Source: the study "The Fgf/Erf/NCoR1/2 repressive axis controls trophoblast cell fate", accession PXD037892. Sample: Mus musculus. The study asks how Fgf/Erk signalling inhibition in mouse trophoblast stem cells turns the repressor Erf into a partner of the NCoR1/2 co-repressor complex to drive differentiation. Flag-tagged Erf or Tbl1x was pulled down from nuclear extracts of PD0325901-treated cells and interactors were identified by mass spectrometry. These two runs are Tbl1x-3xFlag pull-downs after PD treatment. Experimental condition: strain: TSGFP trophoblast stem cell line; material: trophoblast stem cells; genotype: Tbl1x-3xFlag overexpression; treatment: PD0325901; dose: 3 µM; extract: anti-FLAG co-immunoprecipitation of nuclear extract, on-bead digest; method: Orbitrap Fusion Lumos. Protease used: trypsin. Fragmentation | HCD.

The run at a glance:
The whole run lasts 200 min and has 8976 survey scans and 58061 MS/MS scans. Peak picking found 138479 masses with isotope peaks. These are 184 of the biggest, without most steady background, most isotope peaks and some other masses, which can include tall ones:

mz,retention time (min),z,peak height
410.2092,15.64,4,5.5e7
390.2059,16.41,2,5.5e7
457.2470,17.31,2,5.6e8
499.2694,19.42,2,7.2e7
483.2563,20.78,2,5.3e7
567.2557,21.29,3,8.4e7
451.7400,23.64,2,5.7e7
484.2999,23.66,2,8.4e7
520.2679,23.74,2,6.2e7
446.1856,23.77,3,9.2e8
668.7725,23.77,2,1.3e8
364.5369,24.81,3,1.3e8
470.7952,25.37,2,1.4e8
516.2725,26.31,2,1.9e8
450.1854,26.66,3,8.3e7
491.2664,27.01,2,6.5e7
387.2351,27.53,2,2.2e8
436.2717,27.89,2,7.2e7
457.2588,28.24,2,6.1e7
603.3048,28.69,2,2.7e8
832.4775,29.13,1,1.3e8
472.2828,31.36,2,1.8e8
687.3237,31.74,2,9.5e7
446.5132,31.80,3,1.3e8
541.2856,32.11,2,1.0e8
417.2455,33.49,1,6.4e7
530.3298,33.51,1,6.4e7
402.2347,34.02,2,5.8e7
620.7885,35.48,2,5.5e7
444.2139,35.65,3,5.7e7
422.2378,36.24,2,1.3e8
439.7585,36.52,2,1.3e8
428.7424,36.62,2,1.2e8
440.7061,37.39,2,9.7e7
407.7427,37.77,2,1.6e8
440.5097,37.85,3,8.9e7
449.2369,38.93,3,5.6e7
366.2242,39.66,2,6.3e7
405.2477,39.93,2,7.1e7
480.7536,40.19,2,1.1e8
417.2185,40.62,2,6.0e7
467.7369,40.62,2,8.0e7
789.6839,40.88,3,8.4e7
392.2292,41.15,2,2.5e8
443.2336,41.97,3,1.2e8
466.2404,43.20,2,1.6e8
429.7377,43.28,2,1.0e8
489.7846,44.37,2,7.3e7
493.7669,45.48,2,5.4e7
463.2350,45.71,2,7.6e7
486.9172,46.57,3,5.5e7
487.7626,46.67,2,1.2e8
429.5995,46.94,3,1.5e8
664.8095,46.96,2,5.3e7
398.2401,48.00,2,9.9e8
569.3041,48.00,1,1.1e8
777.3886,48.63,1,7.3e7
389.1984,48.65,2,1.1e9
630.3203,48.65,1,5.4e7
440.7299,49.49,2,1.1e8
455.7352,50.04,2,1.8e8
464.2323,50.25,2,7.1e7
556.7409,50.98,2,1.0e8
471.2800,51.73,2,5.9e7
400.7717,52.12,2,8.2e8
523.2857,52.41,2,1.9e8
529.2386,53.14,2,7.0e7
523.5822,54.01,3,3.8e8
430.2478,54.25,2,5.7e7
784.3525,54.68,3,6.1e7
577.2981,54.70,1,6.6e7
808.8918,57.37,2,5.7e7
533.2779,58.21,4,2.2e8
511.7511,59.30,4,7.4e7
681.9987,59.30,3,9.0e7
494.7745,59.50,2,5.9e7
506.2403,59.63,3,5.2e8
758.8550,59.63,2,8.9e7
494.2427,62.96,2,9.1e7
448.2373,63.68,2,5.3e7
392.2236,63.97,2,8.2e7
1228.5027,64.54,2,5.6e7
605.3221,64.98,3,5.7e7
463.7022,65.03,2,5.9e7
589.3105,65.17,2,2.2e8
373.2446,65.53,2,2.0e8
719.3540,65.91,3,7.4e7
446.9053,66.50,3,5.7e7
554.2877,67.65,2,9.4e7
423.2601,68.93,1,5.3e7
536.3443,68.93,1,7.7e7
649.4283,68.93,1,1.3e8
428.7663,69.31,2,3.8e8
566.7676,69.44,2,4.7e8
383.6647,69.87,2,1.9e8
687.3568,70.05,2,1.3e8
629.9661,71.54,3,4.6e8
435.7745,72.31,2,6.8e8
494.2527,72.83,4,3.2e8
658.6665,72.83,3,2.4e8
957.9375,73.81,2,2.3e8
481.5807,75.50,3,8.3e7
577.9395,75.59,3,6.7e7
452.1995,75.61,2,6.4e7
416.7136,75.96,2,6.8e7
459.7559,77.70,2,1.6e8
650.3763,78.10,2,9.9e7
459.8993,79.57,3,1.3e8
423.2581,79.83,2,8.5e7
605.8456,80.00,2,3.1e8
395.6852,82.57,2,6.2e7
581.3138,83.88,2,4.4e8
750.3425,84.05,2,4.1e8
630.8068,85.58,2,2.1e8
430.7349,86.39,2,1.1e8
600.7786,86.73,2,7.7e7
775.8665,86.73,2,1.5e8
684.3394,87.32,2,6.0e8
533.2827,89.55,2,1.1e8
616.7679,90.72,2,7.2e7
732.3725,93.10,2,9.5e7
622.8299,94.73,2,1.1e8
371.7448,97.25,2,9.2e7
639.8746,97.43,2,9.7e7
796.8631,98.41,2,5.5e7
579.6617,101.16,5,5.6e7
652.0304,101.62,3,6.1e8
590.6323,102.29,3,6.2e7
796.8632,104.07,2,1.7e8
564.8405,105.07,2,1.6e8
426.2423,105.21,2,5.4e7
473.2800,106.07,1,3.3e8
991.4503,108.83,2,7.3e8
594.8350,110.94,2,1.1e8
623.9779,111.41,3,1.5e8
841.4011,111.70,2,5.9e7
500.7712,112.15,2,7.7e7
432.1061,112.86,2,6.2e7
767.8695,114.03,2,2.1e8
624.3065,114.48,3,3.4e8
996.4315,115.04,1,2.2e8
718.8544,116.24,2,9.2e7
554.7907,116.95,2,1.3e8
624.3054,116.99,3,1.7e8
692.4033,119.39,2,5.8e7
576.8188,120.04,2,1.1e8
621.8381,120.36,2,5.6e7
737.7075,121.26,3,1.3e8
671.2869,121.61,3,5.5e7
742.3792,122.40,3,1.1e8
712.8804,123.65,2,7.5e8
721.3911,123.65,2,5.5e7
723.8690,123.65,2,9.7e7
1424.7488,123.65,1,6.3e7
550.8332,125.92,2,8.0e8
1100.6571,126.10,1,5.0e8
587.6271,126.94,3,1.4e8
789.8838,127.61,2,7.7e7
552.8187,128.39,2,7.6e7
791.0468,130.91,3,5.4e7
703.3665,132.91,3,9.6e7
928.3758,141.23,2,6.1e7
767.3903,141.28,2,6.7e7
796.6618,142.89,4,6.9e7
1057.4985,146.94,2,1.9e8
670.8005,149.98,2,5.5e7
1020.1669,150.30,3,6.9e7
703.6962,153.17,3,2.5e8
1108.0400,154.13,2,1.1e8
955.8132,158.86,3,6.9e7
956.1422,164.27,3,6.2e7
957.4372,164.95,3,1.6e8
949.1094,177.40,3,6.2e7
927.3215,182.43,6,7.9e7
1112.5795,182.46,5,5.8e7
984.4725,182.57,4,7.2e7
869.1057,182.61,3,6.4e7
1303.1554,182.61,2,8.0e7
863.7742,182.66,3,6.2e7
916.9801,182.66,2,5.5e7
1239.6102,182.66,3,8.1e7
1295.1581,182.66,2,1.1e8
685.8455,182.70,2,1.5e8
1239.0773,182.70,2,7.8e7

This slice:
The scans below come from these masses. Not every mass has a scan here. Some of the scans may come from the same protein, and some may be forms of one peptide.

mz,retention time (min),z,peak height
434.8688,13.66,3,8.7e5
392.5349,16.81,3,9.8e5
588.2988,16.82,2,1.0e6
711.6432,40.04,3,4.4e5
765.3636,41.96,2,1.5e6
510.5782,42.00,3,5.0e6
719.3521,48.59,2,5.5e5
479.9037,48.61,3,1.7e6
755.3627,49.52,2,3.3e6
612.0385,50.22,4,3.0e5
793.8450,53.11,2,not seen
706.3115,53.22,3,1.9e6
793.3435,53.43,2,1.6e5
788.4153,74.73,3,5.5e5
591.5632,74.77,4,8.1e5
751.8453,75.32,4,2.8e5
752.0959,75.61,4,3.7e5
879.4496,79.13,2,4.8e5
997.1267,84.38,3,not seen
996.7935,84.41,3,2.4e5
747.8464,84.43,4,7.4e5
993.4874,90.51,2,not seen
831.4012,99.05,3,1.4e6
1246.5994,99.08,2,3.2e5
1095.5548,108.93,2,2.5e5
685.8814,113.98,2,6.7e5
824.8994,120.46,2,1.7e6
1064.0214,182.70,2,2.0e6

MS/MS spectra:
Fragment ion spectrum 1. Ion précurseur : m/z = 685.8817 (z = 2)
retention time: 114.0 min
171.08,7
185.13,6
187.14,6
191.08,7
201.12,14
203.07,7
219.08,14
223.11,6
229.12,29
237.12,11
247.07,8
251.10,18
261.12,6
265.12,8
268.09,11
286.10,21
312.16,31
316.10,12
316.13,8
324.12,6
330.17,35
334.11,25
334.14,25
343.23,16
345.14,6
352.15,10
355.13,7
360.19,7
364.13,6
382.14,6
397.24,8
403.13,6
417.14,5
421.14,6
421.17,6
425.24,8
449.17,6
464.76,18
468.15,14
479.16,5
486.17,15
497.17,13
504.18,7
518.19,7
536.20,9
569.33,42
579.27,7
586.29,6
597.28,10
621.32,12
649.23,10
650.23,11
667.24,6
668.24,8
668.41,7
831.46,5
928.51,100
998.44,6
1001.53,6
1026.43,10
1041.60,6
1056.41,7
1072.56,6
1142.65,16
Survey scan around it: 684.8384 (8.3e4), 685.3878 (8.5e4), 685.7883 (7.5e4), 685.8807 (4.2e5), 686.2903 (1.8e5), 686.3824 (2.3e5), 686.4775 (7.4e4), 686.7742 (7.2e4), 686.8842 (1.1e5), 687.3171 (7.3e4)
Proposed peptide: VETLPYVPEPVK
Match probability: 0.99
Identified fragments: a2 201.12, b2 229.12, PY internal 261.12, b3-H2O 312.16, b3 330.17, y3 343.23, PYV internal 360.19, b4-H2O 425.24, y8^2 464.76, y5 569.33, PYVPE internal 586.29, y7 831.46, y8 928.51, y9 1041.60, y10 1142.65

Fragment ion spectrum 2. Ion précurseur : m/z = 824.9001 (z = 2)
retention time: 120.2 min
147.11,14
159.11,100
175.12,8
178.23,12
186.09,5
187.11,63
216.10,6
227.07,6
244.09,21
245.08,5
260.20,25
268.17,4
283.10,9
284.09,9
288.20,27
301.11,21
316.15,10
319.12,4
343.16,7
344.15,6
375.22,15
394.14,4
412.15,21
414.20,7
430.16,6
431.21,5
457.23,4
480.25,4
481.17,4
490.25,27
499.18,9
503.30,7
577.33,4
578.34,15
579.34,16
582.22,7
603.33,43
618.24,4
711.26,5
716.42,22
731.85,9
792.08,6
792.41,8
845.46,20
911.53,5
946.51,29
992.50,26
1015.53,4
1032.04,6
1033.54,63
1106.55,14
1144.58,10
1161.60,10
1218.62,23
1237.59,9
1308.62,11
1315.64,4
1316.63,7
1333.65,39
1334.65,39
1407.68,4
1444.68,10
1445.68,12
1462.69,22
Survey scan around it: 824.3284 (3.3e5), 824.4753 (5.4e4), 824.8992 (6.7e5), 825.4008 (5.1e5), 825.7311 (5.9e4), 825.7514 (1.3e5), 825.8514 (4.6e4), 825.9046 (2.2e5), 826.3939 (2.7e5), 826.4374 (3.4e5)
Proposed peptide: SVEN[Deamidated]GQSTEILDDLK
Match probability: 0.99
Identified fragments: y1 147.11, a2 159.11, GQ internal 186.09, b2 187.11, QS internal 216.10, EN[Deamidated]-H2O internal 227.07, EN[Deamidated] internal 245.08, y2 260.20, N[Deamidated]GQ internal 301.11, b3 316.15, VEN[Deamidated] internal 344.15, y3 375.22, EN[Deamidated]GQ internal 430.16, STEI internal 431.21, ILDD internal 457.23, y4 490.25, y5 603.33, y6 716.42, y13^2 731.85, y7 845.46, y8 946.51, y9-H2O 1015.53, y9 1033.54, y10-NH3 1144.58, y10 1161.60, y11 1218.62, y12-H2O 1315.64, y12-NH3 1316.63, y12 1333.65, y12 13C 1334.65, y13-H2O 1444.68, y13-H2O 13C 1445.68, y13 1462.69

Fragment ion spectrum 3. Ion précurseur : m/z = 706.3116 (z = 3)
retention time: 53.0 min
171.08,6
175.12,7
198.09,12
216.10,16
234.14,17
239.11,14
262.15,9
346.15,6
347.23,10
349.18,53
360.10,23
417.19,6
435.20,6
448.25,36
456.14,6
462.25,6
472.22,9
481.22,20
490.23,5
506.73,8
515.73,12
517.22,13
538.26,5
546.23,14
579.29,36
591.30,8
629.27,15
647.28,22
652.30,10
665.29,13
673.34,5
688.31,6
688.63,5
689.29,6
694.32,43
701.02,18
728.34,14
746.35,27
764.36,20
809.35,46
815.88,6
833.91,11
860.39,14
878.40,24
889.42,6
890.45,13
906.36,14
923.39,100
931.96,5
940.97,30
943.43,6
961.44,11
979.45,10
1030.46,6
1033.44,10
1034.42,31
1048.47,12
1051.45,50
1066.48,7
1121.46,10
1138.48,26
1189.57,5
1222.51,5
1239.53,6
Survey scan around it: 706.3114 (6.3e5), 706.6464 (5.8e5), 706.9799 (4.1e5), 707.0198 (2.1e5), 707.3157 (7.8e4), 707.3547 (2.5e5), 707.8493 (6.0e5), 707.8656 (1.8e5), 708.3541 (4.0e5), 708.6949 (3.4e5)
Proposed peptide: EPHAETVNTSQNDDMVSSR
Match probability: 0.99
Identified fragments: y1 175.12, NT-H2O internal 198.09, NT internal 216.10, y2 262.15, b3-H2O 346.15, y3 349.18, b4-H2O 417.19, b4 435.20, y4 448.25, b9-H2O^2 481.22, b9^2 490.23, y9-H2O^2 517.22, b5-H2O 546.23, y5 579.29, b6-H2O 647.28, b6 665.29, y6 694.32, b7-H2O 746.35, b7 764.36, y7 809.35, b8-H2O 860.39, b8 878.40, y8-NH3 906.36, y8 923.39, b9-H2O 961.44, b9 979.45, y9-H2O 1033.44, y9-NH3 1034.42, b10-H2O 1048.47, y9 1051.45, b10 1066.48, y10-NH3 1121.46, y10 1138.48, y11-NH3 1222.51, y11 1239.53

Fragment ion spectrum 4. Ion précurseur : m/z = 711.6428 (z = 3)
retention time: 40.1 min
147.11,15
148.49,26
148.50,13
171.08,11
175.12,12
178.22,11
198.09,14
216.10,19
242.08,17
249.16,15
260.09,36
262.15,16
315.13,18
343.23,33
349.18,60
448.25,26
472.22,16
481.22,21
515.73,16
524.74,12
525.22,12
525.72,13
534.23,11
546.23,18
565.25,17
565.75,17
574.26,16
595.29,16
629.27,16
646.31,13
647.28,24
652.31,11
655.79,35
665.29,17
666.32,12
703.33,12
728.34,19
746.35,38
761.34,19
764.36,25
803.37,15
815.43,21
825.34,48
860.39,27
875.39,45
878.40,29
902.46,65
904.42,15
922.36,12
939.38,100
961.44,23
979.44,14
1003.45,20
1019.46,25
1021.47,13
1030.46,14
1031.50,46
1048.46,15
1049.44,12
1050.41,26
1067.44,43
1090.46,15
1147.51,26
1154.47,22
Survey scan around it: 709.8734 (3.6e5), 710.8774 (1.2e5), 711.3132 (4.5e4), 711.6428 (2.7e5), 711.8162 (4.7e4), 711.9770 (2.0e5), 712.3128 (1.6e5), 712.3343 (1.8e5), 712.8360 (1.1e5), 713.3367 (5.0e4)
Compared with scan 3, this peptide measures about 15.99 Da heavier. Shared peaks include scan 3's b6, b7, b8, b9, y1, y2, y3 and y4. Shifted by that mass: scan 3's y5 to 595.29, y7 to 825.34, y8 to 939.38, y9 to 1067.44, y10 to 1154.47.
Proposed peptide: EPHAETVNTSQNDDM[Oxidation]VSSR
Match probability: 0.99
Identified fragments: y1 175.12, NT-H2O internal 198.09, NT internal 216.10, y2 262.15, y3 349.18, y4 448.25, b9-H2O^2 481.22, b10-H2O^2 524.74, y9^2 534.23, b5-H2O 546.23, y5 595.29, y6-CH4SO 646.31, b6-H2O 647.28, b6 665.29, b7-H2O 746.35, y7-CH4SO 761.34, b7 764.36, y7 825.34, b8-H2O 860.39, y8-CH4SO 875.39, b8 878.40, y8-NH3 922.36, y8 939.38, b9-H2O 961.44, b9 979.44, y9-CH4SO 1003.45, b10-H2O 1048.46, y9-NH3 1050.41, y9 1067.44, y10 1154.47
Likely co-fragmented peptide: GSDMESTQDQPVK (2+, m/z 711.32): y1 147.11, b3 260.09, y3 343.23, y7 815.43, y8 902.46, y9 1031.50

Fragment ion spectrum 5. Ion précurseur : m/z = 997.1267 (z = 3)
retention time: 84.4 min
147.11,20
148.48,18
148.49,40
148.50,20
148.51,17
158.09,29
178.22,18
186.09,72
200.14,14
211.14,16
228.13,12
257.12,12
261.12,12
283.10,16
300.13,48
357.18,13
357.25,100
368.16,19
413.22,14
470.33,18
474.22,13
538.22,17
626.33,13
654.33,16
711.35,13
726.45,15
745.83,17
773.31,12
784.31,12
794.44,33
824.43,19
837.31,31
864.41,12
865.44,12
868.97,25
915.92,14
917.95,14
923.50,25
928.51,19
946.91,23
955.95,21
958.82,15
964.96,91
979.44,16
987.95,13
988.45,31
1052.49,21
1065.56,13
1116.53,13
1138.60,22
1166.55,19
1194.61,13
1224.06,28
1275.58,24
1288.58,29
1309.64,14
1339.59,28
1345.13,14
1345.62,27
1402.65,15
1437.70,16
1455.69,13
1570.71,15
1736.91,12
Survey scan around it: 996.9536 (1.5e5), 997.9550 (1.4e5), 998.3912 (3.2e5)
Proposed peptide: NANLEDTQNMEYKQDEHSDQQLPLK with an M+1 precursor
Match probability: 0.99
Identified fragments: y1 147.11, a2 158.09, b2 186.09, b3-NH3 283.10, b3 300.13, NLE internal 357.18, y3 357.25, b4 413.22, y4 470.33, y6 726.45, y8 928.51, y9 1065.56, y19^2 1166.55, y10 1194.61, y20^2 1224.06, y21^2 1288.58, y11 1309.64, y22^2 1345.13, y22^2 13C 1345.62, y12 1437.70

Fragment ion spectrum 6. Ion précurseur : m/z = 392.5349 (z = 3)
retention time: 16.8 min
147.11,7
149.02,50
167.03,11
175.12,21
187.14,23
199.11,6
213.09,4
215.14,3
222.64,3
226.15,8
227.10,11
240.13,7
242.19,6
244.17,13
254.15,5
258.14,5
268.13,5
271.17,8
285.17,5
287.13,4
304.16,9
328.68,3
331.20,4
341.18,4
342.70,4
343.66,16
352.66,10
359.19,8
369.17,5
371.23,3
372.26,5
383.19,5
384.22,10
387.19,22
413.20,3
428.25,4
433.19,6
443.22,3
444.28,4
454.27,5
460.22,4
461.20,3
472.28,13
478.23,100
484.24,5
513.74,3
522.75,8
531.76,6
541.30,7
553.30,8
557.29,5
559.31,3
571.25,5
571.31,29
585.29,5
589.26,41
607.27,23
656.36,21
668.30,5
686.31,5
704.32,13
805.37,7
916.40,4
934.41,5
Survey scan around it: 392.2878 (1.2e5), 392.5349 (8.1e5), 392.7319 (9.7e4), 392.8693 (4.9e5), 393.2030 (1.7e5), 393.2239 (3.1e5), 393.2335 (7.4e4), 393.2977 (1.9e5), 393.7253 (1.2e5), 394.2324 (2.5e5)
Proposed peptide: IKETPESSER
Match probability: 0.99
Identified fragments: y1 175.12, TP internal 199.11, PE internal 227.10, KE-H2O internal 240.13, b2 242.19, KE internal 258.14, b5^2 285.17, y2-NH3 287.13, y2 304.16, KET-H2O internal 341.18, y6-H2O^2 343.66, y6^2 352.66, KET internal 359.19, b3 371.23, a4 444.28, b4-H2O 454.27, y4-H2O 460.22, y4-NH3 461.20, b4 472.28, y4 478.23, y9-H2O^2 522.75, y9^2 531.76, y5-H2O 589.26, y5 607.27, y6-H2O 686.31, y6 704.32, y7 805.37, y8-H2O 916.40, y8 934.41

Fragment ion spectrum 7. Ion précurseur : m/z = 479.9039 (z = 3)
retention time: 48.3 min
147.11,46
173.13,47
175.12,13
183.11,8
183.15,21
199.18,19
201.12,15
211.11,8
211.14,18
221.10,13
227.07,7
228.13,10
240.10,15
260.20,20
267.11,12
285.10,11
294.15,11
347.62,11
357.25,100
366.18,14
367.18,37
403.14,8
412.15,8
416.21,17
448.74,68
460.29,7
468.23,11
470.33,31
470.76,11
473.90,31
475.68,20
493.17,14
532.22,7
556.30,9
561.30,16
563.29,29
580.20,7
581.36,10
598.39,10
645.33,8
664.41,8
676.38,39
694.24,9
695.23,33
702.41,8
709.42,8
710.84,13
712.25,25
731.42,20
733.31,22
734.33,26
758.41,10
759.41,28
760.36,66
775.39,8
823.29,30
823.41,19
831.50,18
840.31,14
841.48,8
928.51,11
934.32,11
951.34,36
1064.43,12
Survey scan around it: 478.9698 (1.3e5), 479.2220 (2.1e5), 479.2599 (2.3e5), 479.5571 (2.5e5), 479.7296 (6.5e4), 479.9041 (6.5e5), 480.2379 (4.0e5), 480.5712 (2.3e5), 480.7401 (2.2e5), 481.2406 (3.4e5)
Proposed peptide: QDEHSDQQLPLK
Match probability: 0.99
Identified fragments: y1 147.11, LP-CO internal 183.15, LP internal 211.14, b2-NH3 227.07, y2 260.20, EH internal 267.11, b6-H2O^2 347.62, y3 357.25, b7-NH3^2 412.15, y4 470.33, p-H2O^3 473.90, b8-H2O^2 475.68, b4-NH3 493.17, b9-H2O^2 532.22, b5-NH3 580.20, y5-NH3 581.36, y5 598.39, b6-H2O 694.24, b6-NH3 695.23, y6-NH3 709.42, b6 712.25, b7-NH3 823.29, b7 840.31, y7 841.48, y8 928.51, b8-NH3 951.34, b9-NH3 1064.43

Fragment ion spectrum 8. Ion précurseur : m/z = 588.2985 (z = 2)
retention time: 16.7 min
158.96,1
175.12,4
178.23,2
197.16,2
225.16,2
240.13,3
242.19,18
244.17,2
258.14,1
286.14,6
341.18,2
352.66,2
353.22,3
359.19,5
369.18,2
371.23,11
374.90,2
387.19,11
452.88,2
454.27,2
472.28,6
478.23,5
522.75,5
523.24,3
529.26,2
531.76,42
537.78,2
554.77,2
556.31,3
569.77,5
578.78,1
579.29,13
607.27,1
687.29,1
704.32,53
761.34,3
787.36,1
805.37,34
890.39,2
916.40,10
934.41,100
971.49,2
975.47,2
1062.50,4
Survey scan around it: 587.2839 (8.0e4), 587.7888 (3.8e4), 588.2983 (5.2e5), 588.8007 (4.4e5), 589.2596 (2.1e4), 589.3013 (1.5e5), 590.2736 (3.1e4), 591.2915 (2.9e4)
Same neutral mass as scan 6, at another charge and at about the same time. Recurring here: that scan's y1, y4, y5, y6, y6^2, y7, y8 and y9^2.
Proposed peptide: IKETPESSER
Match probability: 0.99
Identified fragments: y1 175.12, b2-NH3 225.16, KE-H2O internal 240.13, b2 242.19, KE internal 258.14, KET-H2O internal 341.18, y6^2 352.66, b3-H2O 353.22, KET internal 359.19, b3 371.23, b4-H2O 454.27, b4 472.28, y4 478.23, y9-H2O^2 522.75, y9-NH3^2 523.24, y9^2 531.76, p-H2O^2 579.29, y5 607.27, y6-NH3 687.29, y6 704.32, y7-H2O 787.36, y7 805.37, y8-H2O 916.40, y8 934.41, y9 1062.50

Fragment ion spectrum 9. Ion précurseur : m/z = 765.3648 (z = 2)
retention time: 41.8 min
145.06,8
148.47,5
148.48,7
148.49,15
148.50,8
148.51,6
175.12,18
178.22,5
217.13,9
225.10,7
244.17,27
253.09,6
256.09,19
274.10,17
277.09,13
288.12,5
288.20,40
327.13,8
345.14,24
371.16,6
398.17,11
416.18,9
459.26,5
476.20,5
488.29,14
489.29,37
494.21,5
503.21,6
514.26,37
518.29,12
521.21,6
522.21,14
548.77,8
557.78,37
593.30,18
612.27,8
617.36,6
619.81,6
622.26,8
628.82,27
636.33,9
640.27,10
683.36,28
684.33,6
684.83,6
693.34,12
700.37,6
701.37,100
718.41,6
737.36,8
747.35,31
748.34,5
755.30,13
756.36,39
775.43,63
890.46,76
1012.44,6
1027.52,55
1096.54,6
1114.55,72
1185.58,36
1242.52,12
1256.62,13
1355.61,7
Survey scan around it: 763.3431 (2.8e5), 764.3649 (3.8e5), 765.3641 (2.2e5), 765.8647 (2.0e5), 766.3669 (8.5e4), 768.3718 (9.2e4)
Proposed peptide: GSEAASHDGTVTELR
Match probability: 0.99
Identified fragments: b2 145.06, y1 175.12, SH internal 225.10, HD internal 253.09, b3-H2O 256.09, b3 274.10, SEA internal 288.12, y2 288.20, b4-H2O 327.13, b4 345.14, b5-H2O 398.17, b5 416.18, b6 503.21, y9^2 514.26, y4 518.29, y10-H2O^2 548.77, y10^2 557.78, y11^2 593.30, a7 612.27, y5 617.36, y12-H2O^2 619.81, b7-H2O 622.26, y12^2 628.82, b7 640.27, y13-H2O^2 684.33, y13-H2O^2 13C 684.83, y13^2 693.34, y6 718.41, b8 755.30, p-H2O^2 756.36, y7 775.43, y8 890.46, b11 1012.44, y9 1027.52, y10-H2O 1096.54, y10 1114.55, y11 1185.58, b13 1242.52, y12 1256.62, b14 1355.61

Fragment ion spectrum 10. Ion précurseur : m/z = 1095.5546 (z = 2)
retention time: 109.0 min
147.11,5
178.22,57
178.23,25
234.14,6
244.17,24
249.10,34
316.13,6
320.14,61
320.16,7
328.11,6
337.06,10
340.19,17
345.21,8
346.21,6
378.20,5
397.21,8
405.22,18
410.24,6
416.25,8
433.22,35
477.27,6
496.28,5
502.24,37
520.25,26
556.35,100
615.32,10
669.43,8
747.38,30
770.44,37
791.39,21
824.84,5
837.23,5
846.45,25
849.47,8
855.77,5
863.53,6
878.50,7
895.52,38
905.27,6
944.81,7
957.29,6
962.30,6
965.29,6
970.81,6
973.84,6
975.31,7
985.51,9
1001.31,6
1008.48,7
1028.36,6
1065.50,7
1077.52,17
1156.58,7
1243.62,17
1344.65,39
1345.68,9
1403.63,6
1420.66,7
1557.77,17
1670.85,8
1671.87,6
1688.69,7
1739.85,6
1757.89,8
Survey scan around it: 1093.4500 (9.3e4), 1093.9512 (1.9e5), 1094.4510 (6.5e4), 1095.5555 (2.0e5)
Proposed peptide: [Gln->pyro-Glu]-QHALSLNVTSEQEPSAVATPK
Match probability: 0.99
Identified fragments: y1 147.11, y2 244.17, b2 249.10, b3 320.14, y3 345.21, a4 405.22, y4 416.25, b4 433.22, b5-H2O 502.24, b5 520.25, b6-H2O 615.32, b7 747.38, y8 770.44, b8 846.45, y11 1156.58, y12 1243.62, y13 1344.65, b13-NH3 1403.63, b13 1420.66, y15 1557.77, y16 1670.85, y17 1757.89

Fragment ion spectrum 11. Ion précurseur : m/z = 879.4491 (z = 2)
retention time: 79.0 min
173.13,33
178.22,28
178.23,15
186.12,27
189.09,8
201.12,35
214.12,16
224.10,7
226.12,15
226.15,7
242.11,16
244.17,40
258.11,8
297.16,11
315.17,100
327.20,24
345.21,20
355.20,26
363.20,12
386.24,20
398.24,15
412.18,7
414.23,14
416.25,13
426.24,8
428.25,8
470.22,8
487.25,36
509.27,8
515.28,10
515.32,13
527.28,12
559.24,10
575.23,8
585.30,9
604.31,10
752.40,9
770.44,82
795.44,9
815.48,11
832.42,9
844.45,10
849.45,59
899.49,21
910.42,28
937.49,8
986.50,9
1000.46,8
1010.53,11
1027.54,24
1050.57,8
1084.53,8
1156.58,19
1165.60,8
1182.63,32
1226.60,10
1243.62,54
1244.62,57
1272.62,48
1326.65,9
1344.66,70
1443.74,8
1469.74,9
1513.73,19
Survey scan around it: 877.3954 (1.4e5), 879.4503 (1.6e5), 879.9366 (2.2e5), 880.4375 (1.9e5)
Compared with scan 10, this peptide measures about 432.21 Da lighter. Recurring here: scan 10's y2, y3, y4, y8, y11, y12 and y13. Shifted by that mass: that scan's b7 to 315.17 (b3 here), b8 to 414.23 (b4 here).
Proposed peptide: SLNVTSEQEPSAVATPK
Match probability: 0.99
Identified fragments: a2 173.13, NV-CO internal 186.12, TS internal 189.09, b2 201.12, NV internal 214.12, y2-H2O 226.15, y2 244.17, EQ internal 258.11, b3-H2O 297.16, b3 315.17, y3-H2O 327.20, y3 345.21, PSAV internal 355.20, a4 386.24, y4-H2O 398.24, b4 414.23, y4 416.25, PSAVA internal 426.24, LNVT internal 428.25, b5 515.28, y5 515.32, PSAVAT internal 527.28, y8 770.44, y9 899.49, y10 1027.54, y11 1156.58, y12 1243.62, y12 13C 1244.62, y13-H2O 1326.65, y13 1344.66, y14 1443.74

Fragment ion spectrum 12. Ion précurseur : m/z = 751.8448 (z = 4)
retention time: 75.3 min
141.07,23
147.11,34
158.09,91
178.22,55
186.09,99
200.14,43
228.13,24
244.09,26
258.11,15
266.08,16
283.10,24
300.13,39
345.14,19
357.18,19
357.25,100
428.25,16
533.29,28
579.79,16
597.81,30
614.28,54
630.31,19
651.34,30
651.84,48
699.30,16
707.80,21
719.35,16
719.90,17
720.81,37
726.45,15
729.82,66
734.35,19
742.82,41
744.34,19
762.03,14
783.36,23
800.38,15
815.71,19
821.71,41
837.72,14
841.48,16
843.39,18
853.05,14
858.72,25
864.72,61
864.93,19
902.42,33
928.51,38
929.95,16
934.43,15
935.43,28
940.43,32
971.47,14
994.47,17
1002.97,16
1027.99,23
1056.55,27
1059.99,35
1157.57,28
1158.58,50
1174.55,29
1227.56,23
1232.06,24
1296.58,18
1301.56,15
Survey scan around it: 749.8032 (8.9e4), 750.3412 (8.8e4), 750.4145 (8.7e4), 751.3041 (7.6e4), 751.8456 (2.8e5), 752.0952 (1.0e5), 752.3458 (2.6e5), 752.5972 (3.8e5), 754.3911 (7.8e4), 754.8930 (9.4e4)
Against scan 7, this peptide measures about 1566.66 Da heavier. Recurring here: that scan's y1, y3, y7 and y8.
Proposed peptide: NANLEDTQNM[Oxidation]EYKQDEHSDQQLPLK
Match probability: 0.99
Identified fragments: y1 147.11, a2 158.09, b2 186.09, NL-CO internal 200.14, NL internal 228.13, QD internal 244.09, b3-NH3 283.10, b3 300.13, DTQ internal 345.14, NLE internal 357.18, y3 357.25, y9^2 533.29, y10^2 597.81, y12^2 719.35, y6 726.45, y19^3 783.36, y20^3 821.71, y7 841.48, y21^3 864.72, y14^2 864.93, y22^3 902.42, y8 928.51, y23^3 940.43, y16-NH3^2 994.47, y16^2 1002.97, y17-CH4SO^2 1027.99, y17^2 1059.99, y19^2 1174.55, y20^2 1232.06, y21^2 1296.58

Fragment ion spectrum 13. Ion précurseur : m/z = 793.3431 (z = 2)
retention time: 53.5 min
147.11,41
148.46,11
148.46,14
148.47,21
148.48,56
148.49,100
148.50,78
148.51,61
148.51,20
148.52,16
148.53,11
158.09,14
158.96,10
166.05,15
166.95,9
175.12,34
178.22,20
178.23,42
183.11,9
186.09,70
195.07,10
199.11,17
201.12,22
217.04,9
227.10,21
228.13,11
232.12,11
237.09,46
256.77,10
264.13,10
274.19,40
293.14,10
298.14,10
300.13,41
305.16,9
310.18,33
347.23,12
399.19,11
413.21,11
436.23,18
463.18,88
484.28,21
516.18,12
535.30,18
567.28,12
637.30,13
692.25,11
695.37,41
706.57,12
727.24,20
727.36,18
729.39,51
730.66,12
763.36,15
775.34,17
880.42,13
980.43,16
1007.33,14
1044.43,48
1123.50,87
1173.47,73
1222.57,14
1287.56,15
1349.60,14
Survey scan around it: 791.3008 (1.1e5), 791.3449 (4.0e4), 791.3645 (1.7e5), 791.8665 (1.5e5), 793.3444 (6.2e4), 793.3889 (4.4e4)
Relative to scan 12, the neutral mass is about 1418.68 Da lighter. The peaks in common include that scan's b2, b3 and y1.
Proposed peptide: NANLEDTQNM[Oxidation]EYK
Match probability: 0.99
Identified fragments: y1 147.11, a2 158.09, b2 186.09, b3 300.13, y2 310.18, b4 413.21, y8-CH4SO 980.43, y8 1044.43, y9 1173.47, y10-CH4SO 1222.57

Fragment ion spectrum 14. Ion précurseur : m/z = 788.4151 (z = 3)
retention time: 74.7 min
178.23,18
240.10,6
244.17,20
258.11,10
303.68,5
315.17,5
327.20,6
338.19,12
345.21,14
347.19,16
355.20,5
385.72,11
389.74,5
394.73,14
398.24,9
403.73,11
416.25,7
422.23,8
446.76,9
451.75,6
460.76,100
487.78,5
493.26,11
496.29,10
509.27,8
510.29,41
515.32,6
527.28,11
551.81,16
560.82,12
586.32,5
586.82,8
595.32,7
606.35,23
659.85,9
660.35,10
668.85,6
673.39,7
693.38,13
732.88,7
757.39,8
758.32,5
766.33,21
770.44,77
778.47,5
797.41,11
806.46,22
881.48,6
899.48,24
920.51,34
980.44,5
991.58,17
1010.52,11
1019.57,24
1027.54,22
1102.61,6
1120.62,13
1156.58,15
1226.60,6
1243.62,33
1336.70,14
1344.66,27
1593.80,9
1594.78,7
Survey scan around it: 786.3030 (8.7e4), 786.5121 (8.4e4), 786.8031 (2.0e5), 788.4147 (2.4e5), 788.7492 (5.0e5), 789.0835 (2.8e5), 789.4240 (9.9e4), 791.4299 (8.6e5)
Relative to scan 11, the neutral mass is about 605.34 Da heavier. The peaks in common include scan 11's y4, y5, y8, y9, y10, y11, y12 and y13. Moved by the same mass: scan 11's b2 to 806.46 (b7 here), b3 to 920.51 (b8 here), b4 to 1019.57 (b9 here), b5 to 1120.62 (b10 here).
Proposed peptide: RQHALSLNVTSEQEPSAVATPK
Match probability: 0.99
Identified fragments: EQ-H2O internal 240.10, y2 244.17, EQ internal 258.11, b5^2 303.68, SLN internal 315.17, y3-H2O 327.20, b6-H2O^2 338.19, y3 345.21, b6^2 347.19, PSAV internal 355.20, y8^2 385.72, b7-H2O^2 394.73, y4-H2O 398.24, b7^2 403.73, y4 416.25, b3 422.23, b8-H2O^2 451.75, b8^2 460.76, b4 493.26, b9^2 510.29, y5 515.32, PSAVAT internal 527.28, b10-H2O^2 551.81, b10^2 560.82, b11-H2O^2 595.32, b5 606.35, b12-H2O^2 659.85, b12-H2O^2 13C 660.35, b12^2 668.85, y7 673.39, b6 693.38, b13^2 732.88, y8 770.44, a7 778.47, b14^2 797.41, b7 806.46, y9-H2O 881.48, y9 899.48, b8 920.51, a9 991.58, y10-NH3 1010.52, b9 1019.57, y10 1027.54, b10-H2O 1102.61, b10 1120.62, y11 1156.58, y12-NH3 1226.60, y12 1243.62, b12 1336.70, y13 1344.66, b14 1593.80

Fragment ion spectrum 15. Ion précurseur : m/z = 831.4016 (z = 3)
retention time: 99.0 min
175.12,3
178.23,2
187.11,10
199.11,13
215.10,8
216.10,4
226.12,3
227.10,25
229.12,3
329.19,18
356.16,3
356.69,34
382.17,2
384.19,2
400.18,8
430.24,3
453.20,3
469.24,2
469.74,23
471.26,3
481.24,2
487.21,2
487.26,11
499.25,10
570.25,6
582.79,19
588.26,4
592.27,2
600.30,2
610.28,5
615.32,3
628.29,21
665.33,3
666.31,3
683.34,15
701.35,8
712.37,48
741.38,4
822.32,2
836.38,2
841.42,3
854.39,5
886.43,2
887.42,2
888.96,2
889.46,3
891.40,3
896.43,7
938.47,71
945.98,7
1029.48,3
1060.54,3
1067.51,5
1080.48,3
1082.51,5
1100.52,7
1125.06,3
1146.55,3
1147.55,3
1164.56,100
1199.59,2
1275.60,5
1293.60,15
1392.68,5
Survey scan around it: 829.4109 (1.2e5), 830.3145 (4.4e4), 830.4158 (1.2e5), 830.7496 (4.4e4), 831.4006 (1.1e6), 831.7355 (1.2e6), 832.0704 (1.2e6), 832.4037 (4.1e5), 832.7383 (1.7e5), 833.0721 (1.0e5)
Proposed peptide: DVSQGTLPSSGAVEPEPEPQGTPGR
Match probability: 0.99
Identified fragments: y1 175.12, a2 187.11, TP internal 199.11, b2 215.10, SQ internal 216.10, PQ internal 226.12, EP internal 227.10, VE internal 229.12, y3 329.19, y7^2 356.69, PQGT internal 384.19, PSSGA internal 400.18, y4 430.24, EPEP internal 453.20, y9^2 469.74, PQGTP internal 481.24, b5 487.21, y5 487.26, PSSGAV internal 499.25, b6-H2O 570.25, y11^2 582.79, b6 588.26, PEPQGT internal 610.28, y6 615.32, b7-H2O 683.34, b7 701.35, y7 712.37, y8 841.42, y18-H2O^2 887.42, y18^2 896.43, y9 938.47, b11 1029.48, y10 1067.51, b12-H2O 1082.51, b12 1100.52, y11-H2O 1146.55, y11-NH3 1147.55, y11 1164.56, b13 1199.59, y12-H2O 1275.60, y12 1293.60, y13 1392.68

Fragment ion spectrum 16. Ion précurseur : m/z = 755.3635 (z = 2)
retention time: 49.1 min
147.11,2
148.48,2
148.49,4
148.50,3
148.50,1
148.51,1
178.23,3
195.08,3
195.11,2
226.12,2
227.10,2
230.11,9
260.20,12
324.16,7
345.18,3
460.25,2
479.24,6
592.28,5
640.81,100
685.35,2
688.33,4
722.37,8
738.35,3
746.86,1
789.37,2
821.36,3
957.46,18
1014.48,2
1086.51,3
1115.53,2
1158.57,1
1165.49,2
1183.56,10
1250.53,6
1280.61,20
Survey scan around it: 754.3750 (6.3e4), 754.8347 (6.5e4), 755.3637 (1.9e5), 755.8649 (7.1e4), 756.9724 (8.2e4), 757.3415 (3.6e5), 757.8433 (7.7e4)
Proposed peptide: TQPPEPAAEETPSR
Match probability: 0.90
Identified fragments: PP internal 195.11, QP internal 226.12, PE internal 227.10, b2 230.11, PPE internal 324.16, y4 460.25, y9^2 479.24, y11^2 592.28, y12^2 640.81, y7 789.37, y9 957.46, y10 1086.51, y11 1183.56, y12 1280.61

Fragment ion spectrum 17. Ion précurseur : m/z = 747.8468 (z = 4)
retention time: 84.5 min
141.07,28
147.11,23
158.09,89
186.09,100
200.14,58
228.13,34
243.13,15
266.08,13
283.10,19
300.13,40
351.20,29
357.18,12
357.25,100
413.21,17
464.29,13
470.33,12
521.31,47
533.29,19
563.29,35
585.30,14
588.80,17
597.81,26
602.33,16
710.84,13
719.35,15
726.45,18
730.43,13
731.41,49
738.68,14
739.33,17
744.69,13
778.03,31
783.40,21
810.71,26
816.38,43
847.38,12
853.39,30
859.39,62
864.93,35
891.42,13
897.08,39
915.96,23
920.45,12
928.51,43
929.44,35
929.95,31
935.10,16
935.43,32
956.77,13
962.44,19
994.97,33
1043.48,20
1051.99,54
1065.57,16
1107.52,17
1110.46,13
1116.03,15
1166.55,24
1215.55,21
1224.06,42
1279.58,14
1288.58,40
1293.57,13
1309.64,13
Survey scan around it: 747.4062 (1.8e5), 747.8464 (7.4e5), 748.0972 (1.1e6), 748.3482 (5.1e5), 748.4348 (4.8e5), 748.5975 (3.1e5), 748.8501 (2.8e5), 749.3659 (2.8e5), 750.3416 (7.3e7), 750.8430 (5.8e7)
Relative to scan 12, this peptide measures about 15.99 Da lighter. Shared peaks include that scan's y1, y3, y6, y8, y9^2, y10^2, y12^2 and y14^2. Moved by the same mass, divided by the ion's charge: scan 12's y16^2 to 994.97, y17^2 to 1051.99, y19^2 to 1166.55, y19^3 to 778.03, y20^2 to 1224.06.
Proposed peptide: NANLEDTQNMEYKQDEHSDQQLPLK
Match probability: 0.99
Identified fragments: y1 147.11, a2 158.09, b2 186.09, NL-CO internal 200.14, NL internal 228.13, LE internal 243.13, b3-NH3 283.10, b3 300.13, NLE internal 357.18, y3 357.25, b4 413.21, y4 470.33, y9^2 533.29, y10-H2O^2 588.80, y10^2 597.81, y12-NH3^2 710.84, y12^2 719.35, y6 726.45, y19^3 778.03, y13^2 783.40, y20^3 816.38, y21^3 859.39, y14^2 864.93, y22^3 897.08, y15-H2O^2 920.45, y8 928.51, y23^3 935.10, y23^3 13C 935.43, y16^2 994.97, y17-NH3^2 1043.48, y17^2 1051.99, y9 1065.57, y18-NH3^2 1107.52, y18^2 1116.03, y19^2 1166.55, y20-NH3^2 1215.55, y20^2 1224.06, y21-H2O^2 1279.58, y21^2 1288.58, y11 1309.64

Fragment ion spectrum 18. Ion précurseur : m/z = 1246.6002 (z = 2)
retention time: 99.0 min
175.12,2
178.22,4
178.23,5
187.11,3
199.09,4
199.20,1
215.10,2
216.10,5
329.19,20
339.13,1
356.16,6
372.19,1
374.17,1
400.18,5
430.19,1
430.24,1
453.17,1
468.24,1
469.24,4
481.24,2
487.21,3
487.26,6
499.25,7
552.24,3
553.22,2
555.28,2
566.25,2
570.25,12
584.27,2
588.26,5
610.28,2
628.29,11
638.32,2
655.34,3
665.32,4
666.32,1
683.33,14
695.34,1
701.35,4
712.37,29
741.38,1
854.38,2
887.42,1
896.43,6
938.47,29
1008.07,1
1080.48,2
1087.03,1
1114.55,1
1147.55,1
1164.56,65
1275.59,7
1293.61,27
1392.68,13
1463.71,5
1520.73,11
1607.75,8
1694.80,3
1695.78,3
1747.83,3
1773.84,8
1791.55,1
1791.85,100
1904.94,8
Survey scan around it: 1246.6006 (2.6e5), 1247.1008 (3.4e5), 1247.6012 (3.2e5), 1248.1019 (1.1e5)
The same neutral mass as scan 15, in a different charge state and at about the same time. Recurring here: scan 15's y4, y5, y7, y9, y11, y12, y13 and y18^2.
Proposed peptide: DVSQGTLPSSGAVEPEPEPQGTPGR
Match probability: 0.99
Identified fragments: y1 175.12, a2 187.11, b2 215.10, SQ internal 216.10, y3 329.19, VSQG internal 372.19, SQGT internal 374.17, PSSGA internal 400.18, b4 430.19, y4 430.24, PQGTP internal 481.24, b5 487.21, y5 487.26, PSSGAV internal 499.25, b6-H2O 570.25, b6 588.26, PEPQGT internal 610.28, b7-H2O 683.33, y7-NH3 695.34, b7 701.35, y7 712.37, y18-H2O^2 887.42, y18^2 896.43, y9 938.47, y22-H2O^2 1087.03, y11-NH3 1147.55, y11 1164.56, y12-H2O 1275.59, y12 1293.61, y13 1392.68, y14 1463.71, y15 1520.73, y16 1607.75, y17 1694.80, y18-H2O 1773.84, y18 1791.85, y19 1904.94

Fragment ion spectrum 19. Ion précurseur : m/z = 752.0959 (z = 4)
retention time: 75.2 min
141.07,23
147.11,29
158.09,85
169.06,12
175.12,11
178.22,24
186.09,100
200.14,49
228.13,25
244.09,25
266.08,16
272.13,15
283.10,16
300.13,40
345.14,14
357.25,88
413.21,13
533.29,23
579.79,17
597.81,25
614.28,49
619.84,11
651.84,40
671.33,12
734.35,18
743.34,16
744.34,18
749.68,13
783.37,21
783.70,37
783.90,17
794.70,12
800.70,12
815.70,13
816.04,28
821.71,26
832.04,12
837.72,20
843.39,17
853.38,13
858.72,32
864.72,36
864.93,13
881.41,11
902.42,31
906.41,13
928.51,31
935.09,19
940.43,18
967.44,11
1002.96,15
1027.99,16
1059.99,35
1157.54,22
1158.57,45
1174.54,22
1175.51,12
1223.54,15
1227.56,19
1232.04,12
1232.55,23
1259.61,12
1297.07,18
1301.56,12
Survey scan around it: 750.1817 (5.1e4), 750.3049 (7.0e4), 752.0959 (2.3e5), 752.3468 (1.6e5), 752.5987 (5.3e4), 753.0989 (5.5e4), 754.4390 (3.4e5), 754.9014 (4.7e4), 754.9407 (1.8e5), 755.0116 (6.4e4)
Proposed peptide: NANLEDTQNM[Oxidation]EYKQDEHSDQQLPLK with an M+1 precursor
Match probability: 0.99
Identified fragments: y1 147.11, a2 158.09, b2-NH3 169.06, b2 186.09, NL-CO internal 200.14, NL internal 228.13, QD internal 244.09, a3 272.13, b3-NH3 283.10, b3 300.13, DTQ internal 345.14, y3 357.25, b4 413.21, y9^2 533.29, y10^2 597.81, y18^3 749.68, y19^3 783.37, y19^3 13C 783.70, y20^3 821.71, y21^3 864.72, y14^2 864.93, y22^3 902.42, y8 928.51, y23^3 940.43, y16^2 1002.96, y17-CH4SO^2 1027.99, y17^2 1059.99, y19^2 1174.54, y20-NH3^2 1223.54

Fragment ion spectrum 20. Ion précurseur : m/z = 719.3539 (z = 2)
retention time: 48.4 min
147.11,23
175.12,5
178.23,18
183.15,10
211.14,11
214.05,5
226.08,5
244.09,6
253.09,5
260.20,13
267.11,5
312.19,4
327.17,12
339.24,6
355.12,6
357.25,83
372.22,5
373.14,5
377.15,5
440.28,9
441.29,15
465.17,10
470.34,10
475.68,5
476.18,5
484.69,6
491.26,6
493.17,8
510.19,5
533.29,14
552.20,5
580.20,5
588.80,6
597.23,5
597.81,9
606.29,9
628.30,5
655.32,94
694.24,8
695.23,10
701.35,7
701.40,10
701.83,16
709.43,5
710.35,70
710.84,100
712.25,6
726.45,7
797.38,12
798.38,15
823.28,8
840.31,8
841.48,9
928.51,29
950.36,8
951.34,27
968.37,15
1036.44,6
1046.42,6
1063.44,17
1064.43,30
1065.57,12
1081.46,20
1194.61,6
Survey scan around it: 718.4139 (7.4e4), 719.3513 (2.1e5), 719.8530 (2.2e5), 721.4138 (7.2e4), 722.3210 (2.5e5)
The same neutral mass as scan 7, at another charge and at about the same time. Recurring here: that scan's b6, b7, y1, y2, y3, y4, y7 and y8.
Proposed peptide: QDEHSDQQLPLK
Match probability: 0.99
Identified fragments: y1 147.11, LP-CO internal 183.15, LP internal 211.14, b2-H2O 226.08, b2 244.09, y2 260.20, EH internal 267.11, y3-H2O 339.24, b3-H2O 355.12, y3 357.25, b3 373.14, y4 470.34, b8-H2O^2 475.68, b8-NH3^2 476.18, b8^2 484.69, b4-NH3 493.17, b4 510.19, y9^2 533.29, b5-NH3 580.20, y10-H2O^2 588.80, b5 597.23, y10^2 597.81, y11^2 655.32, b6-H2O 694.24, b6-NH3 695.23, y6-NH3 709.43, p-H2O^2 710.35, p-NH3^2 710.84, b6 712.25, y6 726.45, b7-NH3 823.28, b7 840.31, y7 841.48, y8 928.51, b8-H2O 950.36, b8-NH3 951.34, b8 968.37, b9-H2O 1063.44, b9-NH3 1064.43, y9 1065.57, b9 1081.46, y10 1194.61

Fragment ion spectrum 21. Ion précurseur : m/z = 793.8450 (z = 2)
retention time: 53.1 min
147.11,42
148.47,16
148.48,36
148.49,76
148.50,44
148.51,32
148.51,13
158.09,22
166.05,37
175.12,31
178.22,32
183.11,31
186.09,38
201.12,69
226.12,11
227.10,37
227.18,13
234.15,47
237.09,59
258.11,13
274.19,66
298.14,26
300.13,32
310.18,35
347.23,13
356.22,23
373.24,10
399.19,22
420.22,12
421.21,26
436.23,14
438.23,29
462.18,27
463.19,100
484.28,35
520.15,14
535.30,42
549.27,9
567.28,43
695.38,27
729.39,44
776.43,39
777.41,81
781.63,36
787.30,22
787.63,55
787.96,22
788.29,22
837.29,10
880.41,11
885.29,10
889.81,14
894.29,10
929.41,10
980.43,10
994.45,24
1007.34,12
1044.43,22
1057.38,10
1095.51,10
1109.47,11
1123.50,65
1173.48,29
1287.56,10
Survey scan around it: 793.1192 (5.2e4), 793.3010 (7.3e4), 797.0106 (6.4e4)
Proposed peptide: NANLEDTQNM[Oxidation]EYK with an M+1 precursor
Match probability: 0.90
Identified fragments: y1 147.11, a2 158.09, b2 186.09, b3 300.13, y2 310.18, y3-H2O 421.21, y7 929.41, y8-CH4SO 980.43, y8 1044.43, y9-CH4SO 1109.47, y9 1173.48

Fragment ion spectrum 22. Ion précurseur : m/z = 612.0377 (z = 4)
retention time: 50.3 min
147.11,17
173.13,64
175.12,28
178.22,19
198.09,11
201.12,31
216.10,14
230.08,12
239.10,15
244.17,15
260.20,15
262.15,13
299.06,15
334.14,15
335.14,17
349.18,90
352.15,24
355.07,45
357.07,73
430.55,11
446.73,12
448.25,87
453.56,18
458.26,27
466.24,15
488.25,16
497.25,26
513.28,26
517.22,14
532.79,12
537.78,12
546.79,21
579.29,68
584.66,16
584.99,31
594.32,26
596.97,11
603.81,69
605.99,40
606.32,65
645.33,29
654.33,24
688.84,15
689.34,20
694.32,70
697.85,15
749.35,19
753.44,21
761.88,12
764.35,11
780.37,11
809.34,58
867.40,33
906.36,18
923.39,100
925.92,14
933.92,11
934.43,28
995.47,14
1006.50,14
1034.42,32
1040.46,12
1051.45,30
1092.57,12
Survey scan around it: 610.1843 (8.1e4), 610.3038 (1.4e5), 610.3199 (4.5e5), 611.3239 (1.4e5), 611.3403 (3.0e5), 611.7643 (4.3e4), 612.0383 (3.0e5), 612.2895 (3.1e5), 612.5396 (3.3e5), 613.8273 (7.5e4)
Compared with scan 3, this peptide measures about 328.21 Da heavier. The peaks in common include that scan's y2, y3, y4, y5, y6, y7, y8 and y9. Moved by the same mass, divided by the ion's charge: that scan's b7 to 1092.57 (b10 here), b9^2 to 654.33 (b12^2 here).
Proposed peptide: TVKEPHAETVNTSQNDDMVSSR
Match probability: 0.99
Identified fragments: a2 173.13, y1 175.12, NT-H2O internal 198.09, b2 201.12, NT internal 216.10, ND internal 230.08, y2 262.15, y3 349.18, b8^2 446.73, y4 448.25, b4 458.26, b9-H2O^2 488.25, b9^2 497.25, y9-H2O^2 517.22, b10-H2O^2 537.78, b10^2 546.79, y5 579.29, b11^2 603.81, b12-H2O^2 645.33, b12^2 654.33, b13-H2O^2 688.84, b13-H2O^2 13C 689.34, y6 694.32, b13^2 697.85, b14^2 761.88, y7 809.34, b16-H2O^2 867.40, y8-NH3 906.36, y8 923.39, b17^2 933.92, y9-NH3 1034.42, b19-NH3^2 1040.46, y9 1051.45, b10 1092.57

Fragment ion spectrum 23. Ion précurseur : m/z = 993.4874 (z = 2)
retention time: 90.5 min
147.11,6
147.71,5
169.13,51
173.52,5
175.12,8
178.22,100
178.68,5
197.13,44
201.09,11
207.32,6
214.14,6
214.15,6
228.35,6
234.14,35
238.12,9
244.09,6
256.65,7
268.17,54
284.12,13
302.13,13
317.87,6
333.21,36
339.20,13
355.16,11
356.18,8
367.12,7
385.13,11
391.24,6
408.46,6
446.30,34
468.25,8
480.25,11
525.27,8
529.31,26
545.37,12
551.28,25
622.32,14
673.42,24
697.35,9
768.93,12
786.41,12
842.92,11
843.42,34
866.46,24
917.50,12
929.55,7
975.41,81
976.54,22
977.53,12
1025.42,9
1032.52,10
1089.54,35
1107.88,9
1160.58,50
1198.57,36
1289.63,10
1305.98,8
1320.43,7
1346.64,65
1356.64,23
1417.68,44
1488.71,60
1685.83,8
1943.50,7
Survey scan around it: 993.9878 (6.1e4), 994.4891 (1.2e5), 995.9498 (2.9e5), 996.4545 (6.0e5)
Proposed peptide: EATPVAAGEAGDEDGAVIVSK
Match probability: 0.99
Identified fragments: y1 147.11, PV-CO internal 169.13, PV internal 197.13, b2 201.09, y2 234.14, AGD internal 244.09, PVA internal 268.17, b3-H2O 284.12, b3 302.13, y3 333.21, PVAA internal 339.20, y4 446.30, b5-H2O 480.25, PVAAGE internal 525.27, y5 545.37, b6-H2O 551.28, b7-H2O 622.32, y7 673.42, b8 697.35, y18^2 842.92, y9 917.50, y10 1032.52, y11 1089.54, y12 1160.58, y13 1289.63, y14 1346.64, y15 1417.68, y16 1488.71

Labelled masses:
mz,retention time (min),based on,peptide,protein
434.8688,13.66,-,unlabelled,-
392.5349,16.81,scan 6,IKETPESSER,Ahctf1
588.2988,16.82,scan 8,IKETPESSER,Ahctf1
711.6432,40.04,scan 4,EPHAETVNTSQNDDM[Oxidation]VSSR,Ahctf1
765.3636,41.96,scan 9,GSEAASHDGTVTELR,Ahctf1
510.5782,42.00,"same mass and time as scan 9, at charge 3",GSEAASHDGTVTELR,Ahctf1
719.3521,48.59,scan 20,QDEHSDQQLPLK,Ahctf1
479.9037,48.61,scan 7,QDEHSDQQLPLK,Ahctf1
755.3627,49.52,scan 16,TQPPEPAAEETPSR,Ahctf1
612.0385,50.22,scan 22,TVKEPHAETVNTSQNDDMVSSR,Ahctf1
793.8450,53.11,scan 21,NANLEDTQNM[Oxidation]EYK with an M+1 precursor,Ahctf1
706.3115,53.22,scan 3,EPHAETVNTSQNDDMVSSR,Ahctf1
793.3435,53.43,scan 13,NANLEDTQNM[Oxidation]EYK,Ahctf1
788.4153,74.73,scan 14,RQHALSLNVTSEQEPSAVATPK,Ahctf1
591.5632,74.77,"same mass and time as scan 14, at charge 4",RQHALSLNVTSEQEPSAVATPK,Ahctf1
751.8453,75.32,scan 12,NANLEDTQNM[Oxidation]EYKQDEHSDQQLPLK,Ahctf1
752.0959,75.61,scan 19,NANLEDTQNM[Oxidation]EYKQDEHSDQQLPLK with an M+1 precursor,Ahctf1
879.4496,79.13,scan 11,SLNVTSEQEPSAVATPK,Ahctf1
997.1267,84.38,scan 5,NANLEDTQNMEYKQDEHSDQQLPLK with an M+1 precursor,Ahctf1
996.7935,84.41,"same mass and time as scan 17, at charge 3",NANLEDTQNMEYKQDEHSDQQLPLK,Ahctf1
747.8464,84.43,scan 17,NANLEDTQNMEYKQDEHSDQQLPLK,Ahctf1
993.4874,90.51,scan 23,EATPVAAGEAGDEDGAVIVSK,Ahctf1
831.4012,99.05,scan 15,DVSQGTLPSSGAVEPEPEPQGTPGR,Ahctf1
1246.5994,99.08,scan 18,DVSQGTLPSSGAVEPEPEPQGTPGR,Ahctf1
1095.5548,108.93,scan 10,[Gln->pyro-Glu]-QHALSLNVTSEQEPSAVATPK,Ahctf1
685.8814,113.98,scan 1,VETLPYVPEPVK,Ahctf1
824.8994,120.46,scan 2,SVEN[Deamidated]GQSTEILDDLK,Ahctf1
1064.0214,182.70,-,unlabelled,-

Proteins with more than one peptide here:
- Scans 1, 2, 3, 4, 5, 6, 7, 8, 9, 10, 11, 12, 13, 14, 15, 16, 17, 18, 19, 20, 21, 22 and 23: 15 peptides of Protein ELYS (Ahctf1, Q8CJF7). These scans cover residues 1650-1661, 1679-1699, 1713-1734, 1739-1760, 1766-1775, 1803-1827, 1832-1845 and 1864-1918 of its 2243 residues.